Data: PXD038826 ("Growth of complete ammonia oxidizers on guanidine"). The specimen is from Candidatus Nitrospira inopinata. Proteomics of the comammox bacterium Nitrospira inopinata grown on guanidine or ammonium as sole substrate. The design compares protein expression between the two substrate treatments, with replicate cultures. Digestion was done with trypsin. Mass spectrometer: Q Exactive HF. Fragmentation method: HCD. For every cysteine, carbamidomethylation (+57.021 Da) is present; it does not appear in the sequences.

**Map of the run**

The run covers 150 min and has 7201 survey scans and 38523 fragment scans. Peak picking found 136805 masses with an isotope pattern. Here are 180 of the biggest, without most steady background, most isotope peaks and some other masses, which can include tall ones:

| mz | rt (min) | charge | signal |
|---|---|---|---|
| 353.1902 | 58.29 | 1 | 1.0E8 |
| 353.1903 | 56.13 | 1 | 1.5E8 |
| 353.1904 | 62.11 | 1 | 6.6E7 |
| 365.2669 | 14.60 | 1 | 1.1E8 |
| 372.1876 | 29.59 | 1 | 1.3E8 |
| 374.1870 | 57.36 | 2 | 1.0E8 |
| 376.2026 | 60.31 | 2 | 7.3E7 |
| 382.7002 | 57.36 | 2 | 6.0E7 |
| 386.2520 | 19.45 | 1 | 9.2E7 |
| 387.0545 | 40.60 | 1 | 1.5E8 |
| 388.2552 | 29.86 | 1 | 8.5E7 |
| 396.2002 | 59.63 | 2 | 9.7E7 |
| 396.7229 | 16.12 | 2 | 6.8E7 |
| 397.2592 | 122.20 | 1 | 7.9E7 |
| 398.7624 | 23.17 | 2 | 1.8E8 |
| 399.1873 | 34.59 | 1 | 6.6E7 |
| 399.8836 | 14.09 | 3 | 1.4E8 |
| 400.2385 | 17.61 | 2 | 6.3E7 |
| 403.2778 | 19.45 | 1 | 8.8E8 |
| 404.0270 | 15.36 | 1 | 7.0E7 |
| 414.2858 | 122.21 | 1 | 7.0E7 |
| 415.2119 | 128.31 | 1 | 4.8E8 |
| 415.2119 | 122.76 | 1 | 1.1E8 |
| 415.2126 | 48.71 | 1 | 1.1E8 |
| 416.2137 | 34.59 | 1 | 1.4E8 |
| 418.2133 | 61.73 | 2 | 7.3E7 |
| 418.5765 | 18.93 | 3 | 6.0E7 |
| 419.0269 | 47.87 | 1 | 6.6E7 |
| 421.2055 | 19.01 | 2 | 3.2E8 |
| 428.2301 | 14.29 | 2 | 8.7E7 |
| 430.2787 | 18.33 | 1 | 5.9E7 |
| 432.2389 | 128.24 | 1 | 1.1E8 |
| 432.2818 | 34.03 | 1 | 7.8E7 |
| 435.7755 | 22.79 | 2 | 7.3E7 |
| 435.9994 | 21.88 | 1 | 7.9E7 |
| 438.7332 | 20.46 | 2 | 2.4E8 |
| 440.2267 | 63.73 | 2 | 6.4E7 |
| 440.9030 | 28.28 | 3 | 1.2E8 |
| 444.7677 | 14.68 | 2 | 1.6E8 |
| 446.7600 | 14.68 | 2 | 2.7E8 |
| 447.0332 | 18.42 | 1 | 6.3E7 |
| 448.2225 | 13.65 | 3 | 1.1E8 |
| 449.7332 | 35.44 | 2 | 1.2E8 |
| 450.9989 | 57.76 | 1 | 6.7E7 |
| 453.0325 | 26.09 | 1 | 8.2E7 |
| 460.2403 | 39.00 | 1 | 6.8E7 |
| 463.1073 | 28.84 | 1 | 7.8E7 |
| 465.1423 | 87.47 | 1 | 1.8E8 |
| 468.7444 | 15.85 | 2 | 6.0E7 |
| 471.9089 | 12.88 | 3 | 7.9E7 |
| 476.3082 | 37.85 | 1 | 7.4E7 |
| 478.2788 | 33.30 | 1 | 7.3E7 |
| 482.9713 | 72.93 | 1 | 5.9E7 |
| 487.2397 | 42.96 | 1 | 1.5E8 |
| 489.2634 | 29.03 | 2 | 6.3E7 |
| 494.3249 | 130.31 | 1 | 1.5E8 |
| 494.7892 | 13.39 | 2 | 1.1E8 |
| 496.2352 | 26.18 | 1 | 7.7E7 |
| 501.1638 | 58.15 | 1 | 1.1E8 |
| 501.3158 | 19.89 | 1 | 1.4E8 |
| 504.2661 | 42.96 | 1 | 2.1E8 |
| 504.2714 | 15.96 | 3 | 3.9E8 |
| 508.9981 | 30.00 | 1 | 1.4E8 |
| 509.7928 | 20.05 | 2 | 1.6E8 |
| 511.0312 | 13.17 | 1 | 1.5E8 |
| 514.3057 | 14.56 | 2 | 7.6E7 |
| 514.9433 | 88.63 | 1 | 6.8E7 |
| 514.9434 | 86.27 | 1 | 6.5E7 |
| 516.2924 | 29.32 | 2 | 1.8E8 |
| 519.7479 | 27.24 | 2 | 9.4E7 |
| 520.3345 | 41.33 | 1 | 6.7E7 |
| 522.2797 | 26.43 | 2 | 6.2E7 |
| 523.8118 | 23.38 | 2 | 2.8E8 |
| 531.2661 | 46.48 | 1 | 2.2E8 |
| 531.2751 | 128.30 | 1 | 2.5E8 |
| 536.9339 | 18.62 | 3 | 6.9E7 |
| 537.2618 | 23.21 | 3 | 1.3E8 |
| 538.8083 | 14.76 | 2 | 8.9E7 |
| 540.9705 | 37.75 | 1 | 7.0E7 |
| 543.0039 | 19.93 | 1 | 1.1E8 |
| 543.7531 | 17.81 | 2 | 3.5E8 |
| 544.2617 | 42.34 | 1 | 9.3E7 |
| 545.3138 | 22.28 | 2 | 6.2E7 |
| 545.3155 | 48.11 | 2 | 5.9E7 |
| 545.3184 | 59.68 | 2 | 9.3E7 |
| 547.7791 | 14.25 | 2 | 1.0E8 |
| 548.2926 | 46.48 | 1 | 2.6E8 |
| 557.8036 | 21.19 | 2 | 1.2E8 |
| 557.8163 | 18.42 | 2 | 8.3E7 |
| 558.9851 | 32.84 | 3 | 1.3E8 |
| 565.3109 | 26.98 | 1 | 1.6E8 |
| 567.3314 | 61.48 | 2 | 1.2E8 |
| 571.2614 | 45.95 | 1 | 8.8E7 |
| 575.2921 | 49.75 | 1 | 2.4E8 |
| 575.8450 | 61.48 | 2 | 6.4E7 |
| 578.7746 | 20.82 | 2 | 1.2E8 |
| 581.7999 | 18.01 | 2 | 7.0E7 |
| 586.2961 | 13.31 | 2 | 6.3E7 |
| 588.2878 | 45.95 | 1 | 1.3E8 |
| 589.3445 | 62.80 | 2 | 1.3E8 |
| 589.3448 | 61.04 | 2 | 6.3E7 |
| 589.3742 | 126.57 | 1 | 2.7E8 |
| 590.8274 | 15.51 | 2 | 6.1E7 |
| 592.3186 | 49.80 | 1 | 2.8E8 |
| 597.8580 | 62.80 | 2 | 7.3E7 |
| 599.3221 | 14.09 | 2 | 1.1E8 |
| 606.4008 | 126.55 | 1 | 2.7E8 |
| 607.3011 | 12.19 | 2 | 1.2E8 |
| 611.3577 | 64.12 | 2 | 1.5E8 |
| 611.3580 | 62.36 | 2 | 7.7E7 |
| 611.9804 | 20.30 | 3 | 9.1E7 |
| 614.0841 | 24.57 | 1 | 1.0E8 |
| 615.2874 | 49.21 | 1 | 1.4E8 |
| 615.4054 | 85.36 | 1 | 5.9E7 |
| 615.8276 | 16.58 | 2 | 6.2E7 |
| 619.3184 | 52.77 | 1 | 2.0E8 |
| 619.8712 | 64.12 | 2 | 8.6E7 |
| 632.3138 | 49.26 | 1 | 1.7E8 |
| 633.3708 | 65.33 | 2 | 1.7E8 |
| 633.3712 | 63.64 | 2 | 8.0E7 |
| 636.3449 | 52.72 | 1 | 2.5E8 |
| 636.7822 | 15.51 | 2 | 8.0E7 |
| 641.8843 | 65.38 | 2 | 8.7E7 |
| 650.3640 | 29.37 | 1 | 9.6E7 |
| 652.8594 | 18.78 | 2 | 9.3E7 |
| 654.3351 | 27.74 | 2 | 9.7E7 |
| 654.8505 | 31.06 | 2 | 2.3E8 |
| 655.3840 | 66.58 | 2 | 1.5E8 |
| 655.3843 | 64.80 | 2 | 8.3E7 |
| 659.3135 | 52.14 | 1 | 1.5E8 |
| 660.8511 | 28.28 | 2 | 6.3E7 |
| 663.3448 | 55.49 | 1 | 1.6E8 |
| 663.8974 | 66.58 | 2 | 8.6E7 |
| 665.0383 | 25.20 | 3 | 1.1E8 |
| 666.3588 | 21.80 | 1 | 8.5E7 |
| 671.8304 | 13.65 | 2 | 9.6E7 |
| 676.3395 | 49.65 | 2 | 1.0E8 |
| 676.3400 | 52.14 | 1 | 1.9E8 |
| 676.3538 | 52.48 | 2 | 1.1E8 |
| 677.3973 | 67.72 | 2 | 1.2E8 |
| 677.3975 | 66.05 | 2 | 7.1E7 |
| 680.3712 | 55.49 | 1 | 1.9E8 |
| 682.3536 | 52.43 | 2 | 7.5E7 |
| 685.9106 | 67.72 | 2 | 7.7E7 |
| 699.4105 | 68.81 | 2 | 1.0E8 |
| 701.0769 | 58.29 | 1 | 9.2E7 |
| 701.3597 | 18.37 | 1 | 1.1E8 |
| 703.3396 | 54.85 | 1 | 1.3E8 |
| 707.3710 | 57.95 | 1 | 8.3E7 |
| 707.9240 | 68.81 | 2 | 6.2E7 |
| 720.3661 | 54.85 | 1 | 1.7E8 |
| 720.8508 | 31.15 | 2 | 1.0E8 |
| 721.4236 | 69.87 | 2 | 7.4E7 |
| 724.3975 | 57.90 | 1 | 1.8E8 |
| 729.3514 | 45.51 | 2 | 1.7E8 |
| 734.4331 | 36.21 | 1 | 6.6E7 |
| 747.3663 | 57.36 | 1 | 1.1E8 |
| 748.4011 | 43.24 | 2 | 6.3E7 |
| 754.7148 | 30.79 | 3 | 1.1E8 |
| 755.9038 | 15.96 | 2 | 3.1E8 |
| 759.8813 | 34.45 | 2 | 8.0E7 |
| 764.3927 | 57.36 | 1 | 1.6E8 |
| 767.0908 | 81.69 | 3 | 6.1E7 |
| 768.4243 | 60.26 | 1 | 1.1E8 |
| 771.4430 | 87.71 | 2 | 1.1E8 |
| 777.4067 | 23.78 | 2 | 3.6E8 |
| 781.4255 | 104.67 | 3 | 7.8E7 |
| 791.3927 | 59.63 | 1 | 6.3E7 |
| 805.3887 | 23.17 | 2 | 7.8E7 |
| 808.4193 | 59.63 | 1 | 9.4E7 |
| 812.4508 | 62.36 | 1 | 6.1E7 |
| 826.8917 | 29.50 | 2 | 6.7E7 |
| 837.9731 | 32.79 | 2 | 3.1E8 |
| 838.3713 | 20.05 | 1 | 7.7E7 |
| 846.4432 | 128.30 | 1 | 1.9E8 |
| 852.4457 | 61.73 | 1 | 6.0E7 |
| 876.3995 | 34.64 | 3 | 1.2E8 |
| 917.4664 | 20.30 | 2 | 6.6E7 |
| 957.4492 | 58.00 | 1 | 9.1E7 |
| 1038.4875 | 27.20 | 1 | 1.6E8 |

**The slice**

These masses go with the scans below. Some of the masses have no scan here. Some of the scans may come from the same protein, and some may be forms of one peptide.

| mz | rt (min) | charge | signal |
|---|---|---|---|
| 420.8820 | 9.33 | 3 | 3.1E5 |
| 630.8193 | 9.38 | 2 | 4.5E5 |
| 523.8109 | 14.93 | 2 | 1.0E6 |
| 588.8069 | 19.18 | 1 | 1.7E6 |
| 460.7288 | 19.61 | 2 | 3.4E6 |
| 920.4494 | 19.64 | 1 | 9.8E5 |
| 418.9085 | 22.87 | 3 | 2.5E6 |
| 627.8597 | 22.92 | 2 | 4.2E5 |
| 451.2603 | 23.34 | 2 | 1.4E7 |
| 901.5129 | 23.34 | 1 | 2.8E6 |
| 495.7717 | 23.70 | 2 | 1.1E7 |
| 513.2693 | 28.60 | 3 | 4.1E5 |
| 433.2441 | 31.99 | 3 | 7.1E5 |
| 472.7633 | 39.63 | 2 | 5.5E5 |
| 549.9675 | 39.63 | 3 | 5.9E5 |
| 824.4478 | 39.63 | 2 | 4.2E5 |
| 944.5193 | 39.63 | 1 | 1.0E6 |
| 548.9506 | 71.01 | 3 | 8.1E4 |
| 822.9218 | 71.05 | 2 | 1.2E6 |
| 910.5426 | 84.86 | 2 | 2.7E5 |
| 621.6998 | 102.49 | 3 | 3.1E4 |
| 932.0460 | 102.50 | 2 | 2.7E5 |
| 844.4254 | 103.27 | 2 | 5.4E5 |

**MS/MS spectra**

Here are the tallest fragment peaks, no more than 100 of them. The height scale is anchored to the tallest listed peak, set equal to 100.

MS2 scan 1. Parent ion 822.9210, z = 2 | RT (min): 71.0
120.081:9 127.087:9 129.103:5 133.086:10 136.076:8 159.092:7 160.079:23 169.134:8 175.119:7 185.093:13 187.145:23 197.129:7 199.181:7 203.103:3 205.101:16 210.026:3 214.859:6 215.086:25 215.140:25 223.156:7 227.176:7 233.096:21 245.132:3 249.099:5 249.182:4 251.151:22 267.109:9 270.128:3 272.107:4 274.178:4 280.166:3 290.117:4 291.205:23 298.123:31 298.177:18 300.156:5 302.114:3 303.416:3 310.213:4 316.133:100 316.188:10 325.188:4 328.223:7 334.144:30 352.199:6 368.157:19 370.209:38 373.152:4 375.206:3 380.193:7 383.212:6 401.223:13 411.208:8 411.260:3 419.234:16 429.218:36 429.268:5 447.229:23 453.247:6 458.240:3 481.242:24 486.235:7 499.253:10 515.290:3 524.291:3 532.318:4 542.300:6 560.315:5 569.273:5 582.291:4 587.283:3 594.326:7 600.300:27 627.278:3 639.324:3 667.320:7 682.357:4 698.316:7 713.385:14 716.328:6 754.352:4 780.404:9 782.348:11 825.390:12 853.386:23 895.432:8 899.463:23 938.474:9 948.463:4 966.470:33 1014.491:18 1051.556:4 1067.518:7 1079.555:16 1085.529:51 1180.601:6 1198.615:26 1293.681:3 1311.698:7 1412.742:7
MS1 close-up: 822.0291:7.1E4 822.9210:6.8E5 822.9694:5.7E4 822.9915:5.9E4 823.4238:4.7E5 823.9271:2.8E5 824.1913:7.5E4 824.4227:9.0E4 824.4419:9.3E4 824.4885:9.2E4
Peak identities: y3+ = 370.21, y4+ = 499.25, y5+ = 600.30, y6+ = 713.39, y7+ = 899.46, y8+ = 1014.49, y9+ = 1085.53, y10+ = 1198.62, y11+ = 1311.70, y12+ = 1412.74, b2+ = 233.10, b3+ = 334.14, b4+ = 447.23, b5+ = 560.32, y2-H2O+ = 215.14, y3-H2O+ = 352.20, y4-H2O+ = 481.24, y5-H2O+ = 582.29, y9-H2O+ = 1067.52, y10-H2O+ = 1180.60, y11-H2O+ = 1293.68, b2-H2O+ = 215.09, b3-H2O+ = 316.13, b4-H2O+ = 429.22, b5-H2O+ = 542.30, a2+ = 205.10, a4+ = 419.23, a5+ = 532.32, int(TT-H2O) = 185.09, int(LI-CO) = 199.18, int(TT) = 203.10, int(HL-CO) = 223.16, int(LI) = 227.18, int(EH-H2O) = 249.10, int(HL) = 251.15, int(EH) = 267.11, int(TTL-H2O) = 298.18, int(IAD) = 300.16, int(DW) = 302.11, int(TLI-H2O) = 310.21, int(TTL) = 316.19, int(TLI) = 328.22, int(TEH) = 368.16, int(ADW) = 373.15, int(EHL) = 380.19, int(IADW) = 486.24, immonium W = 159.09
Top hit: MTTLIADWLTEHLT
Confidence: 99%
From: Peptidase S9 prolyl oligopeptidase catalytic domain-containing protein (NITINOP_0041, A0A0S4KPD4, Candidatus Nitrospira)

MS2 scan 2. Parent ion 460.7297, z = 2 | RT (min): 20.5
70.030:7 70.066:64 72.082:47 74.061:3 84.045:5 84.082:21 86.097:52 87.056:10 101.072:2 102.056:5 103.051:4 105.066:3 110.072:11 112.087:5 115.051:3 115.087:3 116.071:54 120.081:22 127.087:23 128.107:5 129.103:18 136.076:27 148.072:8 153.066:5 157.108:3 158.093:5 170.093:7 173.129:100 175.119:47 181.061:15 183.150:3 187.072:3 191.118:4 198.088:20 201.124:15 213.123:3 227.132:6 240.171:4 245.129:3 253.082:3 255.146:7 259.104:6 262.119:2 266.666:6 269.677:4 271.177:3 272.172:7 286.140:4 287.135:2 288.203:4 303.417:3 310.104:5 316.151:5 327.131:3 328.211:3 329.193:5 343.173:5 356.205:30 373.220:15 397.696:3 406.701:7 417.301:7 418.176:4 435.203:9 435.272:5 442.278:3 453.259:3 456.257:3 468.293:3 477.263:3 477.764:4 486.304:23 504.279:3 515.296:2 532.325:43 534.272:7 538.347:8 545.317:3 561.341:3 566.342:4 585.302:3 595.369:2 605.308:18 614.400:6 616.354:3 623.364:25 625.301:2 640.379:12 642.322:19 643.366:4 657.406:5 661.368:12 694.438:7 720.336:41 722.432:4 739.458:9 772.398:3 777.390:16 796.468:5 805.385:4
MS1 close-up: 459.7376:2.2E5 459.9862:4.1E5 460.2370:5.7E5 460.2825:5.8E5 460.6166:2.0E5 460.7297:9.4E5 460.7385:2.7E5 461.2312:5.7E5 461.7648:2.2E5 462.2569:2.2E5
Peak identities: y1+ = 175.12, y3+ = 435.20, y4+ = 534.27, y5+ = 605.31, y6+ = 720.34, b2+ = 201.12, b3+ = 316.15, y1-H2O+ = 157.11, y1-NH3+ = 158.09, y2-NH3+ = 287.14, y3-NH3+ = 418.18, a2+ = 173.13, int(DAV) = 286.14, immonium V = 72.08, immonium E-H2O = 84.05, immonium L/I = 86.10, immonium E = 102.06, immonium R-NH3 = 112.09
Top hit: SIDAVMER
Confidence: 99%
From: HTH cro/C1-type domain-containing protein (NITINOP_0955, A0A0S4KRY0, Candidatus Nitrospira)

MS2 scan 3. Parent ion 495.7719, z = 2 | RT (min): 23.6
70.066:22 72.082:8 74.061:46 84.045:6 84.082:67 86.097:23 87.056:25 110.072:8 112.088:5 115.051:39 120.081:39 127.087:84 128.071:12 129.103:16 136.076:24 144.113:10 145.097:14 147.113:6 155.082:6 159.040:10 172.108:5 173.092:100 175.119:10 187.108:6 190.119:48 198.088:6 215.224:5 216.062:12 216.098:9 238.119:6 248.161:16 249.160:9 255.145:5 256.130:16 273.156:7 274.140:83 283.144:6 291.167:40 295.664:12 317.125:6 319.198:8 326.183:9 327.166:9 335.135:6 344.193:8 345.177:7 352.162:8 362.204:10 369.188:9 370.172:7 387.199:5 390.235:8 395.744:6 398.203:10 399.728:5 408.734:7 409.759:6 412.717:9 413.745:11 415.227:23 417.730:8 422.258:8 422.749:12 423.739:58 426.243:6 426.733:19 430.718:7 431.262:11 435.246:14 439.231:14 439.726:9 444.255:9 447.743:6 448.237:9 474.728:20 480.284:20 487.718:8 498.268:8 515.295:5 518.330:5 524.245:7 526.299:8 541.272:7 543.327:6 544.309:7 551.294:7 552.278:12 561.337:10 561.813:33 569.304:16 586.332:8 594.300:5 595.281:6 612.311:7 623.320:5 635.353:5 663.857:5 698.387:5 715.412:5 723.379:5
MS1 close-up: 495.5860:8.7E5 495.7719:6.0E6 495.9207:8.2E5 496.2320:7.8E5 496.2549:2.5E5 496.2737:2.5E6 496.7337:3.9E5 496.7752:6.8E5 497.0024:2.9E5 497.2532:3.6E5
Peak identities: -
Top hit: no reliable match

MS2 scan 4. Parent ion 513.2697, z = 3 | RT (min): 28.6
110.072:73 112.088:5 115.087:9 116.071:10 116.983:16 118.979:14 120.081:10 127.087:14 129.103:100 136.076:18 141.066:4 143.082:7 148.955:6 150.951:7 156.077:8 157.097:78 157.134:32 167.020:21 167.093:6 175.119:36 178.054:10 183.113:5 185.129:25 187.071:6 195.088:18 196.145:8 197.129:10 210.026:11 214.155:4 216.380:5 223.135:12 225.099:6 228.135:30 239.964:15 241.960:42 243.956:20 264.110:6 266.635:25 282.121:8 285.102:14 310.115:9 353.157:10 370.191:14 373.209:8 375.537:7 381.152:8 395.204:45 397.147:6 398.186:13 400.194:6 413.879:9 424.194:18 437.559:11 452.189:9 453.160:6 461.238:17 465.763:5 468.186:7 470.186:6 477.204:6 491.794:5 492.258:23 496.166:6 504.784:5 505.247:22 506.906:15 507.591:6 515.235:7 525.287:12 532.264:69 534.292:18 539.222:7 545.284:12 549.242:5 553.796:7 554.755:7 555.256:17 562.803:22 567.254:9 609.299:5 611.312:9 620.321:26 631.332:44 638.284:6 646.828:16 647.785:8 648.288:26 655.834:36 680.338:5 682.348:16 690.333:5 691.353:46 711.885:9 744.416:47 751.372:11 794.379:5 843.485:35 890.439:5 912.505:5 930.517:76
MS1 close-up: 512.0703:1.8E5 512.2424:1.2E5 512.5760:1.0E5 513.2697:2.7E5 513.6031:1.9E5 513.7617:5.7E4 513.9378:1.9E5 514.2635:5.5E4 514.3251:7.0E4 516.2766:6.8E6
Peak identities: y1+ = 175.12, y3+ = 395.20, y4+ = 532.26, y4++ = 266.64, y5+ = 631.33, y6+ = 744.42, y7+ = 843.49, y8+ = 930.52, y8++ = 465.76, y9++ = 534.29, y10++ = 562.80, y11++ = 620.32, y11+++ = 413.88, y12++ = 655.83, y12+++ = 437.56, y13++ = 691.35, y13+++ = 461.24, b1+ = 157.10, b2+ = 228.14, b8+ = 794.38, b13++ = 682.35, y4-NH3+ = 515.24, y8-H2O+ = 912.51, y9-H2O++ = 525.29, y10-H2O++ = 553.80, y11-H2O++ = 611.31, y12-H2O++ = 646.83, a1+ = 129.10, precursor-NH3+++ = 507.59, int(AA-CO) = 115.09, int(AA) = 143.08, int(GH-CO) = 167.09, int(AD) = 187.07, int(GH) = 195.09, int(HS) = 225.10, int(GHS-H2O) = 264.11, int(GHS) = 282.12, int(DGH) = 310.12, int(ADGH) = 381.15, int(DGHS) = 397.15, immonium H = 110.07, immonium R-NH3 = 112.09, immonium Y = 136.08
Top hit: (carb)-LAADGHSVIVHGYR
Confidence: 90%
From: 3-oxoacyl-[acyl-carrier-protein] reductase FabG (fabG, A0A0S4KPC0, Candidatus Nitrospira)

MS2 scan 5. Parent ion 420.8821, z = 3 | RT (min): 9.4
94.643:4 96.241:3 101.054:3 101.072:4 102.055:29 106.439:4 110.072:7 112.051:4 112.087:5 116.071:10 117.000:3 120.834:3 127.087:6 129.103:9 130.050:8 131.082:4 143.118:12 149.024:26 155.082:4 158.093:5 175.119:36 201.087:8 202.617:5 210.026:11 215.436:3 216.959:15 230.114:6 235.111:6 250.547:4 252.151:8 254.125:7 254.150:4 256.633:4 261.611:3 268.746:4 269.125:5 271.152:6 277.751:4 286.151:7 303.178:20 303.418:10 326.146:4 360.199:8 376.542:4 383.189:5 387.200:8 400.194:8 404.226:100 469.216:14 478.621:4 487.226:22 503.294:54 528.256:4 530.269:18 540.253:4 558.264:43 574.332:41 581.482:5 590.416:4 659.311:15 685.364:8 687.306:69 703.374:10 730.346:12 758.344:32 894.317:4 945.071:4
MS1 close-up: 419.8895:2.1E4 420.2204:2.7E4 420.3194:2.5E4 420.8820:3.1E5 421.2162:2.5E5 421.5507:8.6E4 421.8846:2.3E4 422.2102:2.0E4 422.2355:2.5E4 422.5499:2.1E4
Peak identities: y1+ = 175.12, y2+ = 303.18, y3+ = 404.23, y3++ = 202.62, y4+ = 503.29, y4++ = 252.15, y5+ = 574.33, y6+ = 703.37, b2+ = 271.15, b3+ = 400.19, b4+ = 487.23, b5+ = 558.26, b6+ = 687.31, b7+ = 758.34, y1-NH3+ = 158.09, y2-NH3+ = 286.15, y3-NH3+ = 387.20, y6-H2O+ = 685.36, b2-NH3+ = 254.13, b4-H2O+ = 469.22, b4-H2O++ = 235.11, b5-H2O+ = 540.25, a5+ = 530.27, a6+ = 659.31, a7+ = 730.35, int(AE) = 201.09, int(TQ) = 230.11, immonium Q = 101.07, immonium E = 102.06, immonium R-NH3 = 112.09
Top hit: NRESAEAVTQR
Confidence: 99%
From: 3-oxoacyl-[acyl-carrier-protein] reductase FabG (fabG, A0A0S4KPC0, Candidatus Nitrospira)

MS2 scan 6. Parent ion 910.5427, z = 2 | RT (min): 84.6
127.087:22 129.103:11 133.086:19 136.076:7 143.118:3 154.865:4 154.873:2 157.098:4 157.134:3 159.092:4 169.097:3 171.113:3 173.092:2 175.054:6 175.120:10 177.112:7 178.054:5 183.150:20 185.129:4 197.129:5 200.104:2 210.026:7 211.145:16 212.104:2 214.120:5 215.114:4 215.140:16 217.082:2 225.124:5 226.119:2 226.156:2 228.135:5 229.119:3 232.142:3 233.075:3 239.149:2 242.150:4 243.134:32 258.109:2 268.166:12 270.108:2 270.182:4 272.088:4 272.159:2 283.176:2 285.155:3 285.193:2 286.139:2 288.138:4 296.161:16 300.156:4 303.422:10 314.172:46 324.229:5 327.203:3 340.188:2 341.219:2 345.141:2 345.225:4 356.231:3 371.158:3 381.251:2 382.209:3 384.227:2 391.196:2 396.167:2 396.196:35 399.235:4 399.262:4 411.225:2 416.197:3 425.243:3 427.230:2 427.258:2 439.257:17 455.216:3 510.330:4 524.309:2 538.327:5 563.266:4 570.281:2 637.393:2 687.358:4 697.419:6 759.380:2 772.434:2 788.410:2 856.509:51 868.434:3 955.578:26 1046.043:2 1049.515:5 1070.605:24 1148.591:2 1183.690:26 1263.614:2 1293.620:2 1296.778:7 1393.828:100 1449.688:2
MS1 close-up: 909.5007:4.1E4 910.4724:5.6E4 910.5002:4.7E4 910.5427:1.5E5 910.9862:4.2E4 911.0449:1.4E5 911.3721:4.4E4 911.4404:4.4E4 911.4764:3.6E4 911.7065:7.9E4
Peak identities: y1+ = 175.12, y2+ = 232.14, y3+ = 345.23, y8+ = 856.51, y9+ = 955.58, y10+ = 1070.61, y11+ = 1183.69, y12+ = 1296.78, y13+ = 1393.83, y13++ = 697.42, b2+ = 243.13, b3+ = 314.17, b4+ = 427.26, b5+ = 524.31, b6+ = 637.39, y2-NH3+ = 215.11, b2-H2O+ = 225.12, b3-H2O+ = 296.16, a2+ = 215.14, a4+ = 399.26, int(AV-CO) = 143.12, int(LA-CO) = 157.13, int(AV) = 171.11, int(LP-CO) = 183.15, int(LA) = 185.13, int(VP) = 197.13, int(LP) = 211.15, int(LD) = 229.12, int(VIG) = 270.18, int(LPI) = 324.23, int(AVIG) = 341.22, int(LDVP) = 425.24, int(PILD) = 439.26, int(PILDV) = 538.33
Top hit: ELALPILDVPLMAVIGR
Confidence: 99%
From: Glycogen synthase (glgA, A0A0S4KVH0, Candidatus Nitrospira)

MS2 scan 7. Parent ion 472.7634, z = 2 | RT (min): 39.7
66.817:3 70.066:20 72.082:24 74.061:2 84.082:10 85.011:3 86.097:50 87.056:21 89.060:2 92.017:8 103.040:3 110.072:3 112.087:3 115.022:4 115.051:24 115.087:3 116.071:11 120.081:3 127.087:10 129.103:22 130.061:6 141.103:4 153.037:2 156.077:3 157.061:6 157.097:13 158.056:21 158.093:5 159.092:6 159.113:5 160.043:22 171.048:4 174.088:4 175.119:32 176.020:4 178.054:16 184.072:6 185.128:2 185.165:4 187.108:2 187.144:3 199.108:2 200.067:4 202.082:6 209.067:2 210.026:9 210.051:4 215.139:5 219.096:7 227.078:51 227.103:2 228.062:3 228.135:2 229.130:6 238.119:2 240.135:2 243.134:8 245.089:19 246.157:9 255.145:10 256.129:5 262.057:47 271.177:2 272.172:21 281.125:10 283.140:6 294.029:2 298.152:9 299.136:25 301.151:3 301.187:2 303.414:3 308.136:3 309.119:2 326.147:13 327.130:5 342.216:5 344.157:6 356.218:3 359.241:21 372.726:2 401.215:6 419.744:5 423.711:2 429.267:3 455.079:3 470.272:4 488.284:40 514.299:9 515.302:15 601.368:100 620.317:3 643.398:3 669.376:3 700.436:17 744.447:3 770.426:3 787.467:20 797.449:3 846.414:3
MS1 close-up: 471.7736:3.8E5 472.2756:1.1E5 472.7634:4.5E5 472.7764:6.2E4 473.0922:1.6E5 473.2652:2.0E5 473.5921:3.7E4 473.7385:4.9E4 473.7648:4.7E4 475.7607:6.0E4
Peak identities: y1+ = 175.12, y2+ = 246.16, y3+ = 359.24, y4+ = 488.28, y5+ = 601.37, y5++ = 301.19, y6+ = 700.44, y7+ = 787.47, b1+ = 158.06, b2+ = 245.09, b3+ = 344.16, y1-NH3+ = 158.09, y2-NH3+ = 229.13, y3-NH3+ = 342.22, y4-H2O+ = 470.27, b2-H2O+ = 227.08, b2-NH3+ = 228.06, b3-H2O+ = 326.15, b3-NH3+ = 327.13, a1+ = 130.06, int(SV-CO) = 159.11, int(LA) = 185.13, int(SV) = 187.11, int(IE-CO) = 215.14, int(IE) = 243.13, int(IEL) = 356.22, immonium V = 72.08, immonium L/I = 86.10, immonium N = 87.06, immonium R-NH3 = 112.09
Top hit: (carb)-NSVIELAR
Confidence: 90%
From: Branched-chain-amino-acid aminotransferase (ilvE, A0A0S4KZS2, Candidatus Nitrospira)

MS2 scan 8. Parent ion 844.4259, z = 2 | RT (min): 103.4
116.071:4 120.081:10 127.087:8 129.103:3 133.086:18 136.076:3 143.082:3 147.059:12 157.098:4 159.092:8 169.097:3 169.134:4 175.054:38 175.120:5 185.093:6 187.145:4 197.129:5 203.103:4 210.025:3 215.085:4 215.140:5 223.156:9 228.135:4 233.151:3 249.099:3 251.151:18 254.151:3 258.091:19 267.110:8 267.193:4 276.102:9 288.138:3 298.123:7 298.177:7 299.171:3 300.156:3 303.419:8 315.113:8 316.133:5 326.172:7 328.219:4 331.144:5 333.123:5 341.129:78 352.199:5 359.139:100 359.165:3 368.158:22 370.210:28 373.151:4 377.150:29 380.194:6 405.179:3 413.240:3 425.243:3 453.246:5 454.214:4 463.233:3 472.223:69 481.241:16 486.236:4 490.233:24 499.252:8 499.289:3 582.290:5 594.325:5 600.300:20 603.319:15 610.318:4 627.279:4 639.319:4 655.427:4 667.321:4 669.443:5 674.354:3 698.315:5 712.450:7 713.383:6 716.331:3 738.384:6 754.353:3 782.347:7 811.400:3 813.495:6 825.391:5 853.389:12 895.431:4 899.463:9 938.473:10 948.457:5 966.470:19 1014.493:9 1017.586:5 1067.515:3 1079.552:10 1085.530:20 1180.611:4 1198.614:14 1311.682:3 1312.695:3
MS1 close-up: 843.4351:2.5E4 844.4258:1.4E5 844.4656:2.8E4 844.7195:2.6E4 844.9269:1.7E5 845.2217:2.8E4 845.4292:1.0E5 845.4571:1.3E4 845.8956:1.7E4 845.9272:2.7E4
Relative to scan 1, this peptide measures about 43.01 Da heavier. Shared peaks include that scan's y3+, y4+, y5+, y6+, y7+, y8+, y9+ and y10+. Moved by the same mass: that scan's b2+ to 276.10, b3+ to 377.15, b4+ to 490.23, b5+ to 603.32.
Peak identities: y2+ = 233.15, y3+ = 370.21, y4+ = 499.25, y5+ = 600.30, y6+ = 713.38, y7+ = 899.46, y8+ = 1014.49, y9+ = 1085.53, y10+ = 1198.61, b1+ = 175.05, b2+ = 276.10, b3+ = 377.15, b4+ = 490.23, b5+ = 603.32, b6+ = 674.35, y2-H2O+ = 215.14, y3-H2O+ = 352.20, y4-H2O+ = 481.24, y5-H2O+ = 582.29, y9-H2O+ = 1067.52, y10-H2O+ = 1180.61, b2-H2O+ = 258.09, b3-H2O+ = 359.14, b4-H2O+ = 472.22, a1+ = 147.06, int(TT-H2O) = 185.09, int(TT) = 203.10, int(HL-CO) = 223.16, int(EH-H2O) = 249.10, int(HL) = 251.15, int(EH) = 267.11, int(IAD) = 300.16, int(TEH) = 368.16, int(ADW) = 373.15, int(EHL) = 380.19, int(LIAD) = 413.24, int(IADW) = 486.24, immonium W = 159.09
Top hit: (carb)-MTTLIADWLTEHLT
Confidence: 90%
From: Peptidase S9 prolyl oligopeptidase catalytic domain-containing protein (NITINOP_0041, A0A0S4KPD4, Candidatus Nitrospira)

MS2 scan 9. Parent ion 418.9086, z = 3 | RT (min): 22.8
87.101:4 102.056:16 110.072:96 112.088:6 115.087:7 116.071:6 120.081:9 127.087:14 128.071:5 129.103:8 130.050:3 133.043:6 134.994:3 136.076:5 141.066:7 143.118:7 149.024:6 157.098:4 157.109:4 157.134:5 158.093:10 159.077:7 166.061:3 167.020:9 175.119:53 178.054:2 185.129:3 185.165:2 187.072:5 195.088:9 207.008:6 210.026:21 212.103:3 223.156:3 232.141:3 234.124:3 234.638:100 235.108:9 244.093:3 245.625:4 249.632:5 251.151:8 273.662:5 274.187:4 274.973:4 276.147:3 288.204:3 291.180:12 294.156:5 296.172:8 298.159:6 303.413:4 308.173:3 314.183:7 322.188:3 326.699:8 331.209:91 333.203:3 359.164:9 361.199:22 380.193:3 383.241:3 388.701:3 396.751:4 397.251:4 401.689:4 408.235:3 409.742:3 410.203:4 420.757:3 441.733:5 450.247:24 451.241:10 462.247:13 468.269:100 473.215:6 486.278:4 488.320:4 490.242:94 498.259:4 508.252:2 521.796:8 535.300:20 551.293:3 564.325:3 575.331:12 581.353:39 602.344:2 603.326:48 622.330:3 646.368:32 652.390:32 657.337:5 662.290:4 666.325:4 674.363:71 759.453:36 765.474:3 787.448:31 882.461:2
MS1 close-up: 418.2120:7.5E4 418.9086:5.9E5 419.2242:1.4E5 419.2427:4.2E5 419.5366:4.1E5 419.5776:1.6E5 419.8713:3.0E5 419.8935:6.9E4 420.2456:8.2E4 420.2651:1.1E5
Peak identities: y1+ = 175.12, y2+ = 274.19, y3+ = 331.21, y4+ = 468.27, y4++ = 234.64, y5+ = 581.35, y5++ = 291.18, y6+ = 652.39, y6++ = 326.70, y7+ = 765.47, y7++ = 383.24, b3+ = 361.20, b4+ = 490.24, b4++ = 245.63, b5+ = 603.33, b6+ = 674.36, b7+ = 787.45, y1-H2O+ = 157.11, y1-NH3+ = 158.09, y3-NH3+ = 314.18, y4-NH3+ = 451.24, y5-NH3+ = 564.33, b4-NH3+ = 473.22, b6-NH3+ = 657.34, a3+ = 333.20, a4+ = 462.25, a5+ = 575.33, a6+ = 646.37, a7+ = 759.45, int(GV-CO) = 129.10, int(GV) = 157.10, int(IA-CO) = 157.13, int(IA) = 185.13, int(HG) = 195.09, int(LH-CO) = 223.16, int(LH) = 251.15, int(HGV) = 294.16, int(LHG) = 308.17, int(ALH) = 322.19, immonium E = 102.06, immonium H = 110.07, immonium R-NH3 = 112.09, immonium F = 120.08
Top hit: RGFEIALHGVR
Confidence: 99%
From: Polysaccharide deacetylase (NITINOP_2442, A0A0S4KXY6, Candidatus Nitrospira)

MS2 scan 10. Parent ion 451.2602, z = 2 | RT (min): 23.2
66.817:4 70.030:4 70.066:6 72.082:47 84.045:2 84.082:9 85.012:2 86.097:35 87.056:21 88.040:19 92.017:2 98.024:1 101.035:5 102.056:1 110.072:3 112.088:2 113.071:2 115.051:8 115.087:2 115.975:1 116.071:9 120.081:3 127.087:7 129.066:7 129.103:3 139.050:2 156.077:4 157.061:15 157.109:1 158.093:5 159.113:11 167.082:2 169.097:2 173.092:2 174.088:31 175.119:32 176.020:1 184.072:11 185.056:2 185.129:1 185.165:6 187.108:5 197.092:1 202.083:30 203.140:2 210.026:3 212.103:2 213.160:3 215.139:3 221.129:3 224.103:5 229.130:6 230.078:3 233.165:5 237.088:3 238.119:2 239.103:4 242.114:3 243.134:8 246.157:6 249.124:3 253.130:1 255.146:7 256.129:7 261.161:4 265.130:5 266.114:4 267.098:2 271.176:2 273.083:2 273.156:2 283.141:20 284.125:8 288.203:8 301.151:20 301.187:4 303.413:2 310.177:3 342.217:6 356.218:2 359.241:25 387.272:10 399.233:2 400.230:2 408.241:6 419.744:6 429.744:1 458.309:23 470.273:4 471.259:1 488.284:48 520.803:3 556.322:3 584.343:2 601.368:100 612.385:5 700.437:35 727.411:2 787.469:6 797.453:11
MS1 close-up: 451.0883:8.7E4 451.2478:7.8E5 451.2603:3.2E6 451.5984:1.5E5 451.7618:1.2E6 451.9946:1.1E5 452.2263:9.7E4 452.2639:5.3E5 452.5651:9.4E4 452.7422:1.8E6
Relative to scan 7, this peptide measures about 43.01 Da lighter. Shared peaks include scan 7's y1+, y2+, y3+, y4+, y5+, y5++, y6+ and y7+. Moved by the same mass: scan 7's b2+ to 202.08, b3+ to 301.15.
Peak identities: y1+ = 175.12, y2+ = 246.16, y3+ = 359.24, y4+ = 488.28, y5+ = 601.37, y5++ = 301.19, y6+ = 700.44, y7+ = 787.47, b2+ = 202.08, b3+ = 301.15, y1-H2O+ = 157.11, y1-NH3+ = 158.09, y2-NH3+ = 229.13, y3-NH3+ = 342.22, y4-H2O+ = 470.27, y4-NH3+ = 471.26, y5-NH3+ = 584.34, b2-H2O+ = 184.07, b2-NH3+ = 185.06, b3-H2O+ = 283.14, b3-NH3+ = 284.13, a1+ = 87.06, a2+ = 174.09, a3+ = 273.16, int(SV-CO) = 159.11, int(SV-H2O) = 169.10, int(LA) = 185.13, int(VI-CO) = 185.17, int(SV) = 187.11, int(VI) = 213.16, int(IE-CO) = 215.14, int(IE) = 243.13, int(IEL) = 356.22, immonium V = 72.08, immonium E-H2O = 84.05, immonium L/I = 86.10, immonium E = 102.06, immonium R-NH3 = 112.09
Top hit: NSVIELAR
Confidence: 99%
From: Branched-chain-amino-acid aminotransferase (ilvE, A0A0S4KZS2, Candidatus Nitrospira)

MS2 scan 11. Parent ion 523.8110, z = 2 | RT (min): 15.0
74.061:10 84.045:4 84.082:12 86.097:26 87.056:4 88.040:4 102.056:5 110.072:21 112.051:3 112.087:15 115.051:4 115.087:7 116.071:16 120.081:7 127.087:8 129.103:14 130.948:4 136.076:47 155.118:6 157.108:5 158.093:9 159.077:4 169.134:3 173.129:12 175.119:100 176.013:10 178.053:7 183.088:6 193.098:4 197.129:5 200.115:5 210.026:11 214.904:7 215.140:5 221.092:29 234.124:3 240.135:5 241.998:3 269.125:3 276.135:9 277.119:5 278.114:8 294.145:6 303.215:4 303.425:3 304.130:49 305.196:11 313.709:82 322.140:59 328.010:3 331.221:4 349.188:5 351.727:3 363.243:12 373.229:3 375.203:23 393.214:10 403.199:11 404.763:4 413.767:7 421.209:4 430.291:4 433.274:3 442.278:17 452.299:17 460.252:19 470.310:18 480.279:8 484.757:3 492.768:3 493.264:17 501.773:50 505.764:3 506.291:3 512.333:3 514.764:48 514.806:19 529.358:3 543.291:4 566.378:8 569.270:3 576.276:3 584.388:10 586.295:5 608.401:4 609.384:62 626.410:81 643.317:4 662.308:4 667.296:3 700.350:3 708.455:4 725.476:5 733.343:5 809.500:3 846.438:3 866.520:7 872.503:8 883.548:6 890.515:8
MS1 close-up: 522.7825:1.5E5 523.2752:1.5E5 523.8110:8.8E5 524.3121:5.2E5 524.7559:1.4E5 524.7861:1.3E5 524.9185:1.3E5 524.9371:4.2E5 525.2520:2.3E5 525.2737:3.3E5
Peak identities: y1+ = 175.12, y2+ = 331.22, y3+ = 430.29, y4+ = 529.36, y5+ = 626.41, y5++ = 313.71, y6+ = 725.48, y6++ = 363.24, y7++ = 413.77, y8+ = 883.55, y8++ = 442.28, b2+ = 221.09, b3+ = 322.14, b4+ = 421.21, b8+ = 872.50, y1-H2O+ = 157.11, y1-NH3+ = 158.09, y4-NH3+ = 512.33, y5-NH3+ = 609.38, y5-NH3++ = 305.20, y6-NH3+ = 708.46, y7-NH3+ = 809.50, y7-H2O++ = 404.76, y8-NH3+ = 866.52, y8-H2O++ = 433.27, b3-H2O+ = 304.13, b4-H2O+ = 403.20, a2+ = 193.10, a3+ = 294.15, a4+ = 393.21, precursor-H2O++ = 514.81, int(GT) = 159.08, int(VP-CO) = 169.13, int(VP) = 197.13, int(PVVR) = 452.30, immonium T = 74.06, immonium R-NH3 = 112.09, immonium Y = 136.08
Top hit: YGTVPVVRR
Confidence: 99%
From: Glycogen synthase (glgA, A0A0S4KVH0, Candidatus Nitrospira)

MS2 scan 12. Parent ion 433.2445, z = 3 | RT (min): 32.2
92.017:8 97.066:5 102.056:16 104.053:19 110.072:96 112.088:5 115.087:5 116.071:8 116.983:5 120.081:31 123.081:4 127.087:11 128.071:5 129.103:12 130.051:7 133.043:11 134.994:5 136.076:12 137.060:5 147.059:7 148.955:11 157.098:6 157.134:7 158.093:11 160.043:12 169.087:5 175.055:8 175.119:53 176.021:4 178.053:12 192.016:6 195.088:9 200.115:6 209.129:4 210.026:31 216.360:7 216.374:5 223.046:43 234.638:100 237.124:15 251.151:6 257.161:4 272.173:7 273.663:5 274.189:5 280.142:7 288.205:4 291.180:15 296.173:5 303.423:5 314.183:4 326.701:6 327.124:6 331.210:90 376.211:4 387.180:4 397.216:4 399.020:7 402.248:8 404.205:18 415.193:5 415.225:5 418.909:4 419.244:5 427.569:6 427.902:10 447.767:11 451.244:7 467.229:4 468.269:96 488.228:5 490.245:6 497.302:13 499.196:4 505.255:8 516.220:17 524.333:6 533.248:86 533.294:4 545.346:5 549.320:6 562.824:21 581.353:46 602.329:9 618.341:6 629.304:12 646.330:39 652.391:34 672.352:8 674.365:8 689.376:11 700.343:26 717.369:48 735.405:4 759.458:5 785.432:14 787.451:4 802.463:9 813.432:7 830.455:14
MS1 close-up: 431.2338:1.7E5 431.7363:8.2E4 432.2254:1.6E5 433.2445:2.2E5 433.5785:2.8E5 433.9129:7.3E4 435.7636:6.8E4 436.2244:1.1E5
Compared with scan 9, the neutral mass is about 43.01 Da heavier. Recurring here: that scan's y2+, y3+, y4+, y4++, y5+, y5++, y6+ and y6++. Moved by the same mass: scan 9's b3+ to 404.21, b4+ to 533.25, b5+ to 646.33, b6+ to 717.37, b7+ to 830.46.
Peak identities: y1+ = 175.12, y2+ = 274.19, y3+ = 331.21, y4+ = 468.27, y4++ = 234.64, y5+ = 581.35, y5++ = 291.18, y6+ = 652.39, y6++ = 326.70, y8++ = 447.77, b1+ = 200.12, b3+ = 404.21, b4+ = 533.25, b5+ = 646.33, b6+ = 717.37, b7+ = 830.46, y1-NH3+ = 158.09, y2-NH3+ = 257.16, y3-NH3+ = 314.18, y4-NH3+ = 451.24, b3-NH3+ = 387.18, b4-NH3+ = 516.22, b5-NH3+ = 629.30, b6-NH3+ = 700.34, b7-NH3+ = 813.43, a3+ = 376.21, a4+ = 505.26, a5+ = 618.34, a6+ = 689.38, a7+ = 802.46, precursor-NH3+++ = 427.57, int(GV-CO) = 129.10, int(GV) = 157.10, int(HG) = 195.09, int(LH) = 251.15, immonium E = 102.06, immonium H = 110.07, immonium R-NH3 = 112.09, immonium F = 120.08
Top hit: (carb)-RGFEIALHGVR
Confidence: 85%
From: Polysaccharide deacetylase (NITINOP_2442, A0A0S4KXY6, Candidatus Nitrospira)

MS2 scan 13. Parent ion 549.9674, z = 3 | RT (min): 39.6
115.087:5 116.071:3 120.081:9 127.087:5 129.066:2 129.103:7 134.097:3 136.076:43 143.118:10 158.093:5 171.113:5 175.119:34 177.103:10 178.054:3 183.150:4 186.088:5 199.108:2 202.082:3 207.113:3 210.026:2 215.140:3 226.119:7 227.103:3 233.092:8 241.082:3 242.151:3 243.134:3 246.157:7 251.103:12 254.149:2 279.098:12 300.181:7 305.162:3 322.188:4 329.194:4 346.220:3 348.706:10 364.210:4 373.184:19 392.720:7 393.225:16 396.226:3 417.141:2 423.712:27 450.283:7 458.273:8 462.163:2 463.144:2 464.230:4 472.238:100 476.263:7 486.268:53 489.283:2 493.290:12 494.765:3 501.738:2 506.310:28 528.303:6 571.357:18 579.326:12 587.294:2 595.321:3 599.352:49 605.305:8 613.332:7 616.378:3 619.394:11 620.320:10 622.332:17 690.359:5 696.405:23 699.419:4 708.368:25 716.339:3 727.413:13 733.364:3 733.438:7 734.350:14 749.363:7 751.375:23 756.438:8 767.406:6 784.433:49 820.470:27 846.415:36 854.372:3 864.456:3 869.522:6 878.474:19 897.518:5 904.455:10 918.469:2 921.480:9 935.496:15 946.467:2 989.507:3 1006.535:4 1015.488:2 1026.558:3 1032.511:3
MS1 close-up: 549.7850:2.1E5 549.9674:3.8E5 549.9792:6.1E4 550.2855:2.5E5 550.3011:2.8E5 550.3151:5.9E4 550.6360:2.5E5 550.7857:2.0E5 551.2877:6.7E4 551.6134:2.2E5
Peak identities: y1+ = 175.12, y2+ = 346.22, y3+ = 493.29, y4+ = 622.33, y5+ = 751.38, y6+ = 864.46, y7+ = 921.48, b3+ = 373.18, b4+ = 486.27, b5+ = 599.35, b5++ = 300.18, b6+ = 727.41, b6++ = 364.21, b7+ = 784.43, b7++ = 392.72, b8+ = 897.52, b9+ = 1026.56, y1-NH3+ = 158.09, y2-NH3+ = 329.19, y3-NH3+ = 476.26, y4-NH3+ = 605.31, y5-H2O+ = 733.36, y5-NH3+ = 734.35, y7-NH3+ = 904.46, y8-NH3+ = 1032.51, b7-NH3+ = 767.41, a4+ = 458.27, a5+ = 571.36, a6+ = 699.42, a7+ = 756.44, a8+ = 869.52, immonium F = 120.08
Top hit: RSEIIQGLEEFK(carb)R
Confidence: 90%
From: Polysaccharide deacetylase (NITINOP_2442, A0A0S4KXY6, Candidatus Nitrospira)

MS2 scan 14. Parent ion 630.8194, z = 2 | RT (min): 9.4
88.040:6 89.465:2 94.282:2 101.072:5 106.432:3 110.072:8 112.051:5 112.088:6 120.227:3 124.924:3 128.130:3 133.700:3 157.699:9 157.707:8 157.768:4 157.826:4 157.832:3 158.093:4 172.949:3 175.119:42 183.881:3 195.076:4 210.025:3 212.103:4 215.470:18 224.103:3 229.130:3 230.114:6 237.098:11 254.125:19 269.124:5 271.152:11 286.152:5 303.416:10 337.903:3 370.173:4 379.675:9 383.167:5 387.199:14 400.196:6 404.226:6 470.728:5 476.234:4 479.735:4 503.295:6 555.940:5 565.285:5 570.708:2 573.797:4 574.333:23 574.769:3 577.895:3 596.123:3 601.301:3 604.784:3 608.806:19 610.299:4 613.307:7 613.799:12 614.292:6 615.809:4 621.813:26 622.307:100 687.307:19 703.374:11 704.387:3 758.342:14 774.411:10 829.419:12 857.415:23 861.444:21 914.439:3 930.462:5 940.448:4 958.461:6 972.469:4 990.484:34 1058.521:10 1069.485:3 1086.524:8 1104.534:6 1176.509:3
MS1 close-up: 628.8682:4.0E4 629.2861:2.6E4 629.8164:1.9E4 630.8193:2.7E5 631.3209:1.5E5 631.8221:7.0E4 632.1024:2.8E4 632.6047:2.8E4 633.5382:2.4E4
Same neutral mass as scan 5, at another charge and at about the same time. The peaks in common include scan 5's b3+, b6+, b7+, y1+, y3+, y4+, y5+ and y6+.
Peak identities: y1+ = 175.12, y3+ = 404.23, y4+ = 503.30, y5+ = 574.33, y6+ = 703.37, y7+ = 774.41, y8+ = 861.44, y9+ = 990.48, y10++ = 573.80, b2+ = 271.15, b3+ = 400.20, b6+ = 687.31, b7+ = 758.34, b7++ = 379.68, b8+ = 857.42, b9+ = 958.46, b9++ = 479.74, b10+ = 1086.52, y1-NH3+ = 158.09, y2-NH3+ = 286.15, y3-NH3+ = 387.20, y9-H2O+ = 972.47, y10-NH3++ = 565.29, b2-NH3+ = 254.13, b3-NH3+ = 383.17, b9-H2O+ = 940.45, b9-H2O++ = 470.73, b10-NH3+ = 1069.49, a8+ = 829.42, a9+ = 930.46, a10+ = 1058.52, precursor-H2O++ = 621.81, precursor-NH3++ = 622.31, int(TQ-H2O) = 212.10, int(TQ) = 230.11, immonium Q = 101.07, immonium R-NH3 = 112.09
Top hit: NRESAEAVTQR
Confidence: 99%
From: 3-oxoacyl-[acyl-carrier-protein] reductase FabG (fabG, A0A0S4KPC0, Candidatus Nitrospira)

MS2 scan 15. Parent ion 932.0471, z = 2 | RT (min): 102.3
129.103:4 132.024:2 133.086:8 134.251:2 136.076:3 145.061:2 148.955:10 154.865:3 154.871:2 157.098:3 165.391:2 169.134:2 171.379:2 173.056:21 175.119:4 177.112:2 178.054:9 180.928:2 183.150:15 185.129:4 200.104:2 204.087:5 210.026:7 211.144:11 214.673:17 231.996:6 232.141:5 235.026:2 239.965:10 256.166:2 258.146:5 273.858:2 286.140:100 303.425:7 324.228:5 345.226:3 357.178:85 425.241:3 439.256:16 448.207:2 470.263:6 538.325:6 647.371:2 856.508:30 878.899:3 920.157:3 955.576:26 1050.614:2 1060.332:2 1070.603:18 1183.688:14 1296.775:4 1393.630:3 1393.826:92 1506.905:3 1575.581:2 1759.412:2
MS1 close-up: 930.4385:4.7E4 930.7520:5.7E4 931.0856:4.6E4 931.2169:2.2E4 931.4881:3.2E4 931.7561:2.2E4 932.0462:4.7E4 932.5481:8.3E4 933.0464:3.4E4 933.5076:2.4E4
Relative to scan 6, the neutral mass is about 43.01 Da heavier. Shared peaks include scan 6's y2+, y3+, y8+, y9+, y10+, y11+, y12+ and y13+. Shifted by that mass: that scan's b2+ to 286.14, b3+ to 357.18, b4+ to 470.26.
Peak identities: y1+ = 175.12, y2+ = 232.14, y3+ = 345.23, y8+ = 856.51, y9+ = 955.58, y10+ = 1070.60, y11+ = 1183.69, y12+ = 1296.78, y13+ = 1393.83, y14+ = 1506.91, b1+ = 173.06, b2+ = 286.14, b3+ = 357.18, b4+ = 470.26, a1+ = 145.06, a2+ = 258.15, int(LP-CO) = 183.15, int(LA) = 185.13, int(LP) = 211.14, int(LPI) = 324.23, int(LDVP) = 425.24, int(PILD) = 439.26, int(PILDV) = 538.33
Top hit: (carb)-ELALPILDVPLMAVIGR
Confidence: 90%
From: Glycogen synthase (glgA, A0A0S4KVH0, Candidatus Nitrospira)

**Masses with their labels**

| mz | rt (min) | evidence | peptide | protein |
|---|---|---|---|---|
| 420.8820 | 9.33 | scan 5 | NRESAEAVTQR | fabG |
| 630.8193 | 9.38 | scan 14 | NRESAEAVTQR | fabG |
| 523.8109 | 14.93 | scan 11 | YGTVPVVRR | glgA |
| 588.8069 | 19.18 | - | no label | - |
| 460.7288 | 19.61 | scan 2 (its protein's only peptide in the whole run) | SIDAVMER | HTH cro/C1-type domain-containing protein (A0A0S4KRY0) (rests on one peptide) |
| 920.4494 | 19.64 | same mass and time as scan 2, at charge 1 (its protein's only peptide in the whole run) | SIDAVMER | HTH cro/C1-type domain-containing protein (A0A0S4KRY0) (rests on one peptide) |
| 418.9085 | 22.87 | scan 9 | RGFEIALHGVR | Polysaccharide deacetylase (A0A0S4KXY6) |
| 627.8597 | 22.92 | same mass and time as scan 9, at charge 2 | RGFEIALHGVR | Polysaccharide deacetylase (A0A0S4KXY6) |
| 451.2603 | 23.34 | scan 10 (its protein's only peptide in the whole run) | NSVIELAR | ilvE (rests on one peptide) |
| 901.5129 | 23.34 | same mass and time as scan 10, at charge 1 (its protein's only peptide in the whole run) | NSVIELAR | ilvE (rests on one peptide) |
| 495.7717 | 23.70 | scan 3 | no label | - |
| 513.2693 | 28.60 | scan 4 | (carb)-LAADGHSVIVHGYR | fabG |
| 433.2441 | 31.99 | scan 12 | (carb)-RGFEIALHGVR | Polysaccharide deacetylase (A0A0S4KXY6) |
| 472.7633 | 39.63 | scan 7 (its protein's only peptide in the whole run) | (carb)-NSVIELAR | ilvE (rests on one peptide) |
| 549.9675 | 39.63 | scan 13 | RSEIIQGLEEFK(carb)R | Polysaccharide deacetylase (A0A0S4KXY6) |
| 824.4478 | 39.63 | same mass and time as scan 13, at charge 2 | RSEIIQGLEEFK(carb)R | Polysaccharide deacetylase (A0A0S4KXY6) |
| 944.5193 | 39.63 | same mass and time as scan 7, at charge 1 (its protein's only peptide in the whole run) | (carb)-NSVIELAR | ilvE (rests on one peptide) |
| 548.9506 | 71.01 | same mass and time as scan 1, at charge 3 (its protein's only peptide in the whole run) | MTTLIADWLTEHLT | Peptidase S9 prolyl oligopeptidase catalytic domain-containing protein (A0A0S4KPD4) (rests on one peptide) |
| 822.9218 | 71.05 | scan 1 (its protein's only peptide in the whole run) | MTTLIADWLTEHLT | Peptidase S9 prolyl oligopeptidase catalytic domain-containing protein (A0A0S4KPD4) (rests on one peptide) |
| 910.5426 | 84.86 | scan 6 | ELALPILDVPLMAVIGR | glgA |
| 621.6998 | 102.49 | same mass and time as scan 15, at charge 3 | (carb)-ELALPILDVPLMAVIGR | glgA |
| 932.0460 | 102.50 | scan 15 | (carb)-ELALPILDVPLMAVIGR | glgA |
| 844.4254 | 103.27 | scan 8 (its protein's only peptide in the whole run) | (carb)-MTTLIADWLTEHLT | Peptidase S9 prolyl oligopeptidase catalytic domain-containing protein (A0A0S4KPD4) (rests on one peptide) |

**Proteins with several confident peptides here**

- Scans 4, 5 and 14: 2 peptides of 3-oxoacyl-[acyl-carrier-protein] reductase FabG (fabG, A0A0S4KPC0, Candidatus Nitrospira). These scans cover residues 23-47 of its 241 residues.
- Scans 6, 11 and 15: 2 peptides of Glycogen synthase (glgA, A0A0S4KVH0, Candidatus Nitrospira). These scans cover residues 297-313 and 402-410 of its 493 residues.
- Scans 9, 12 and 13: 2 peptides of Polysaccharide deacetylase (NITINOP_2442, A0A0S4KXY6, Candidatus Nitrospira). These scans cover residues 106-116 and 122-134 of its 345 residues.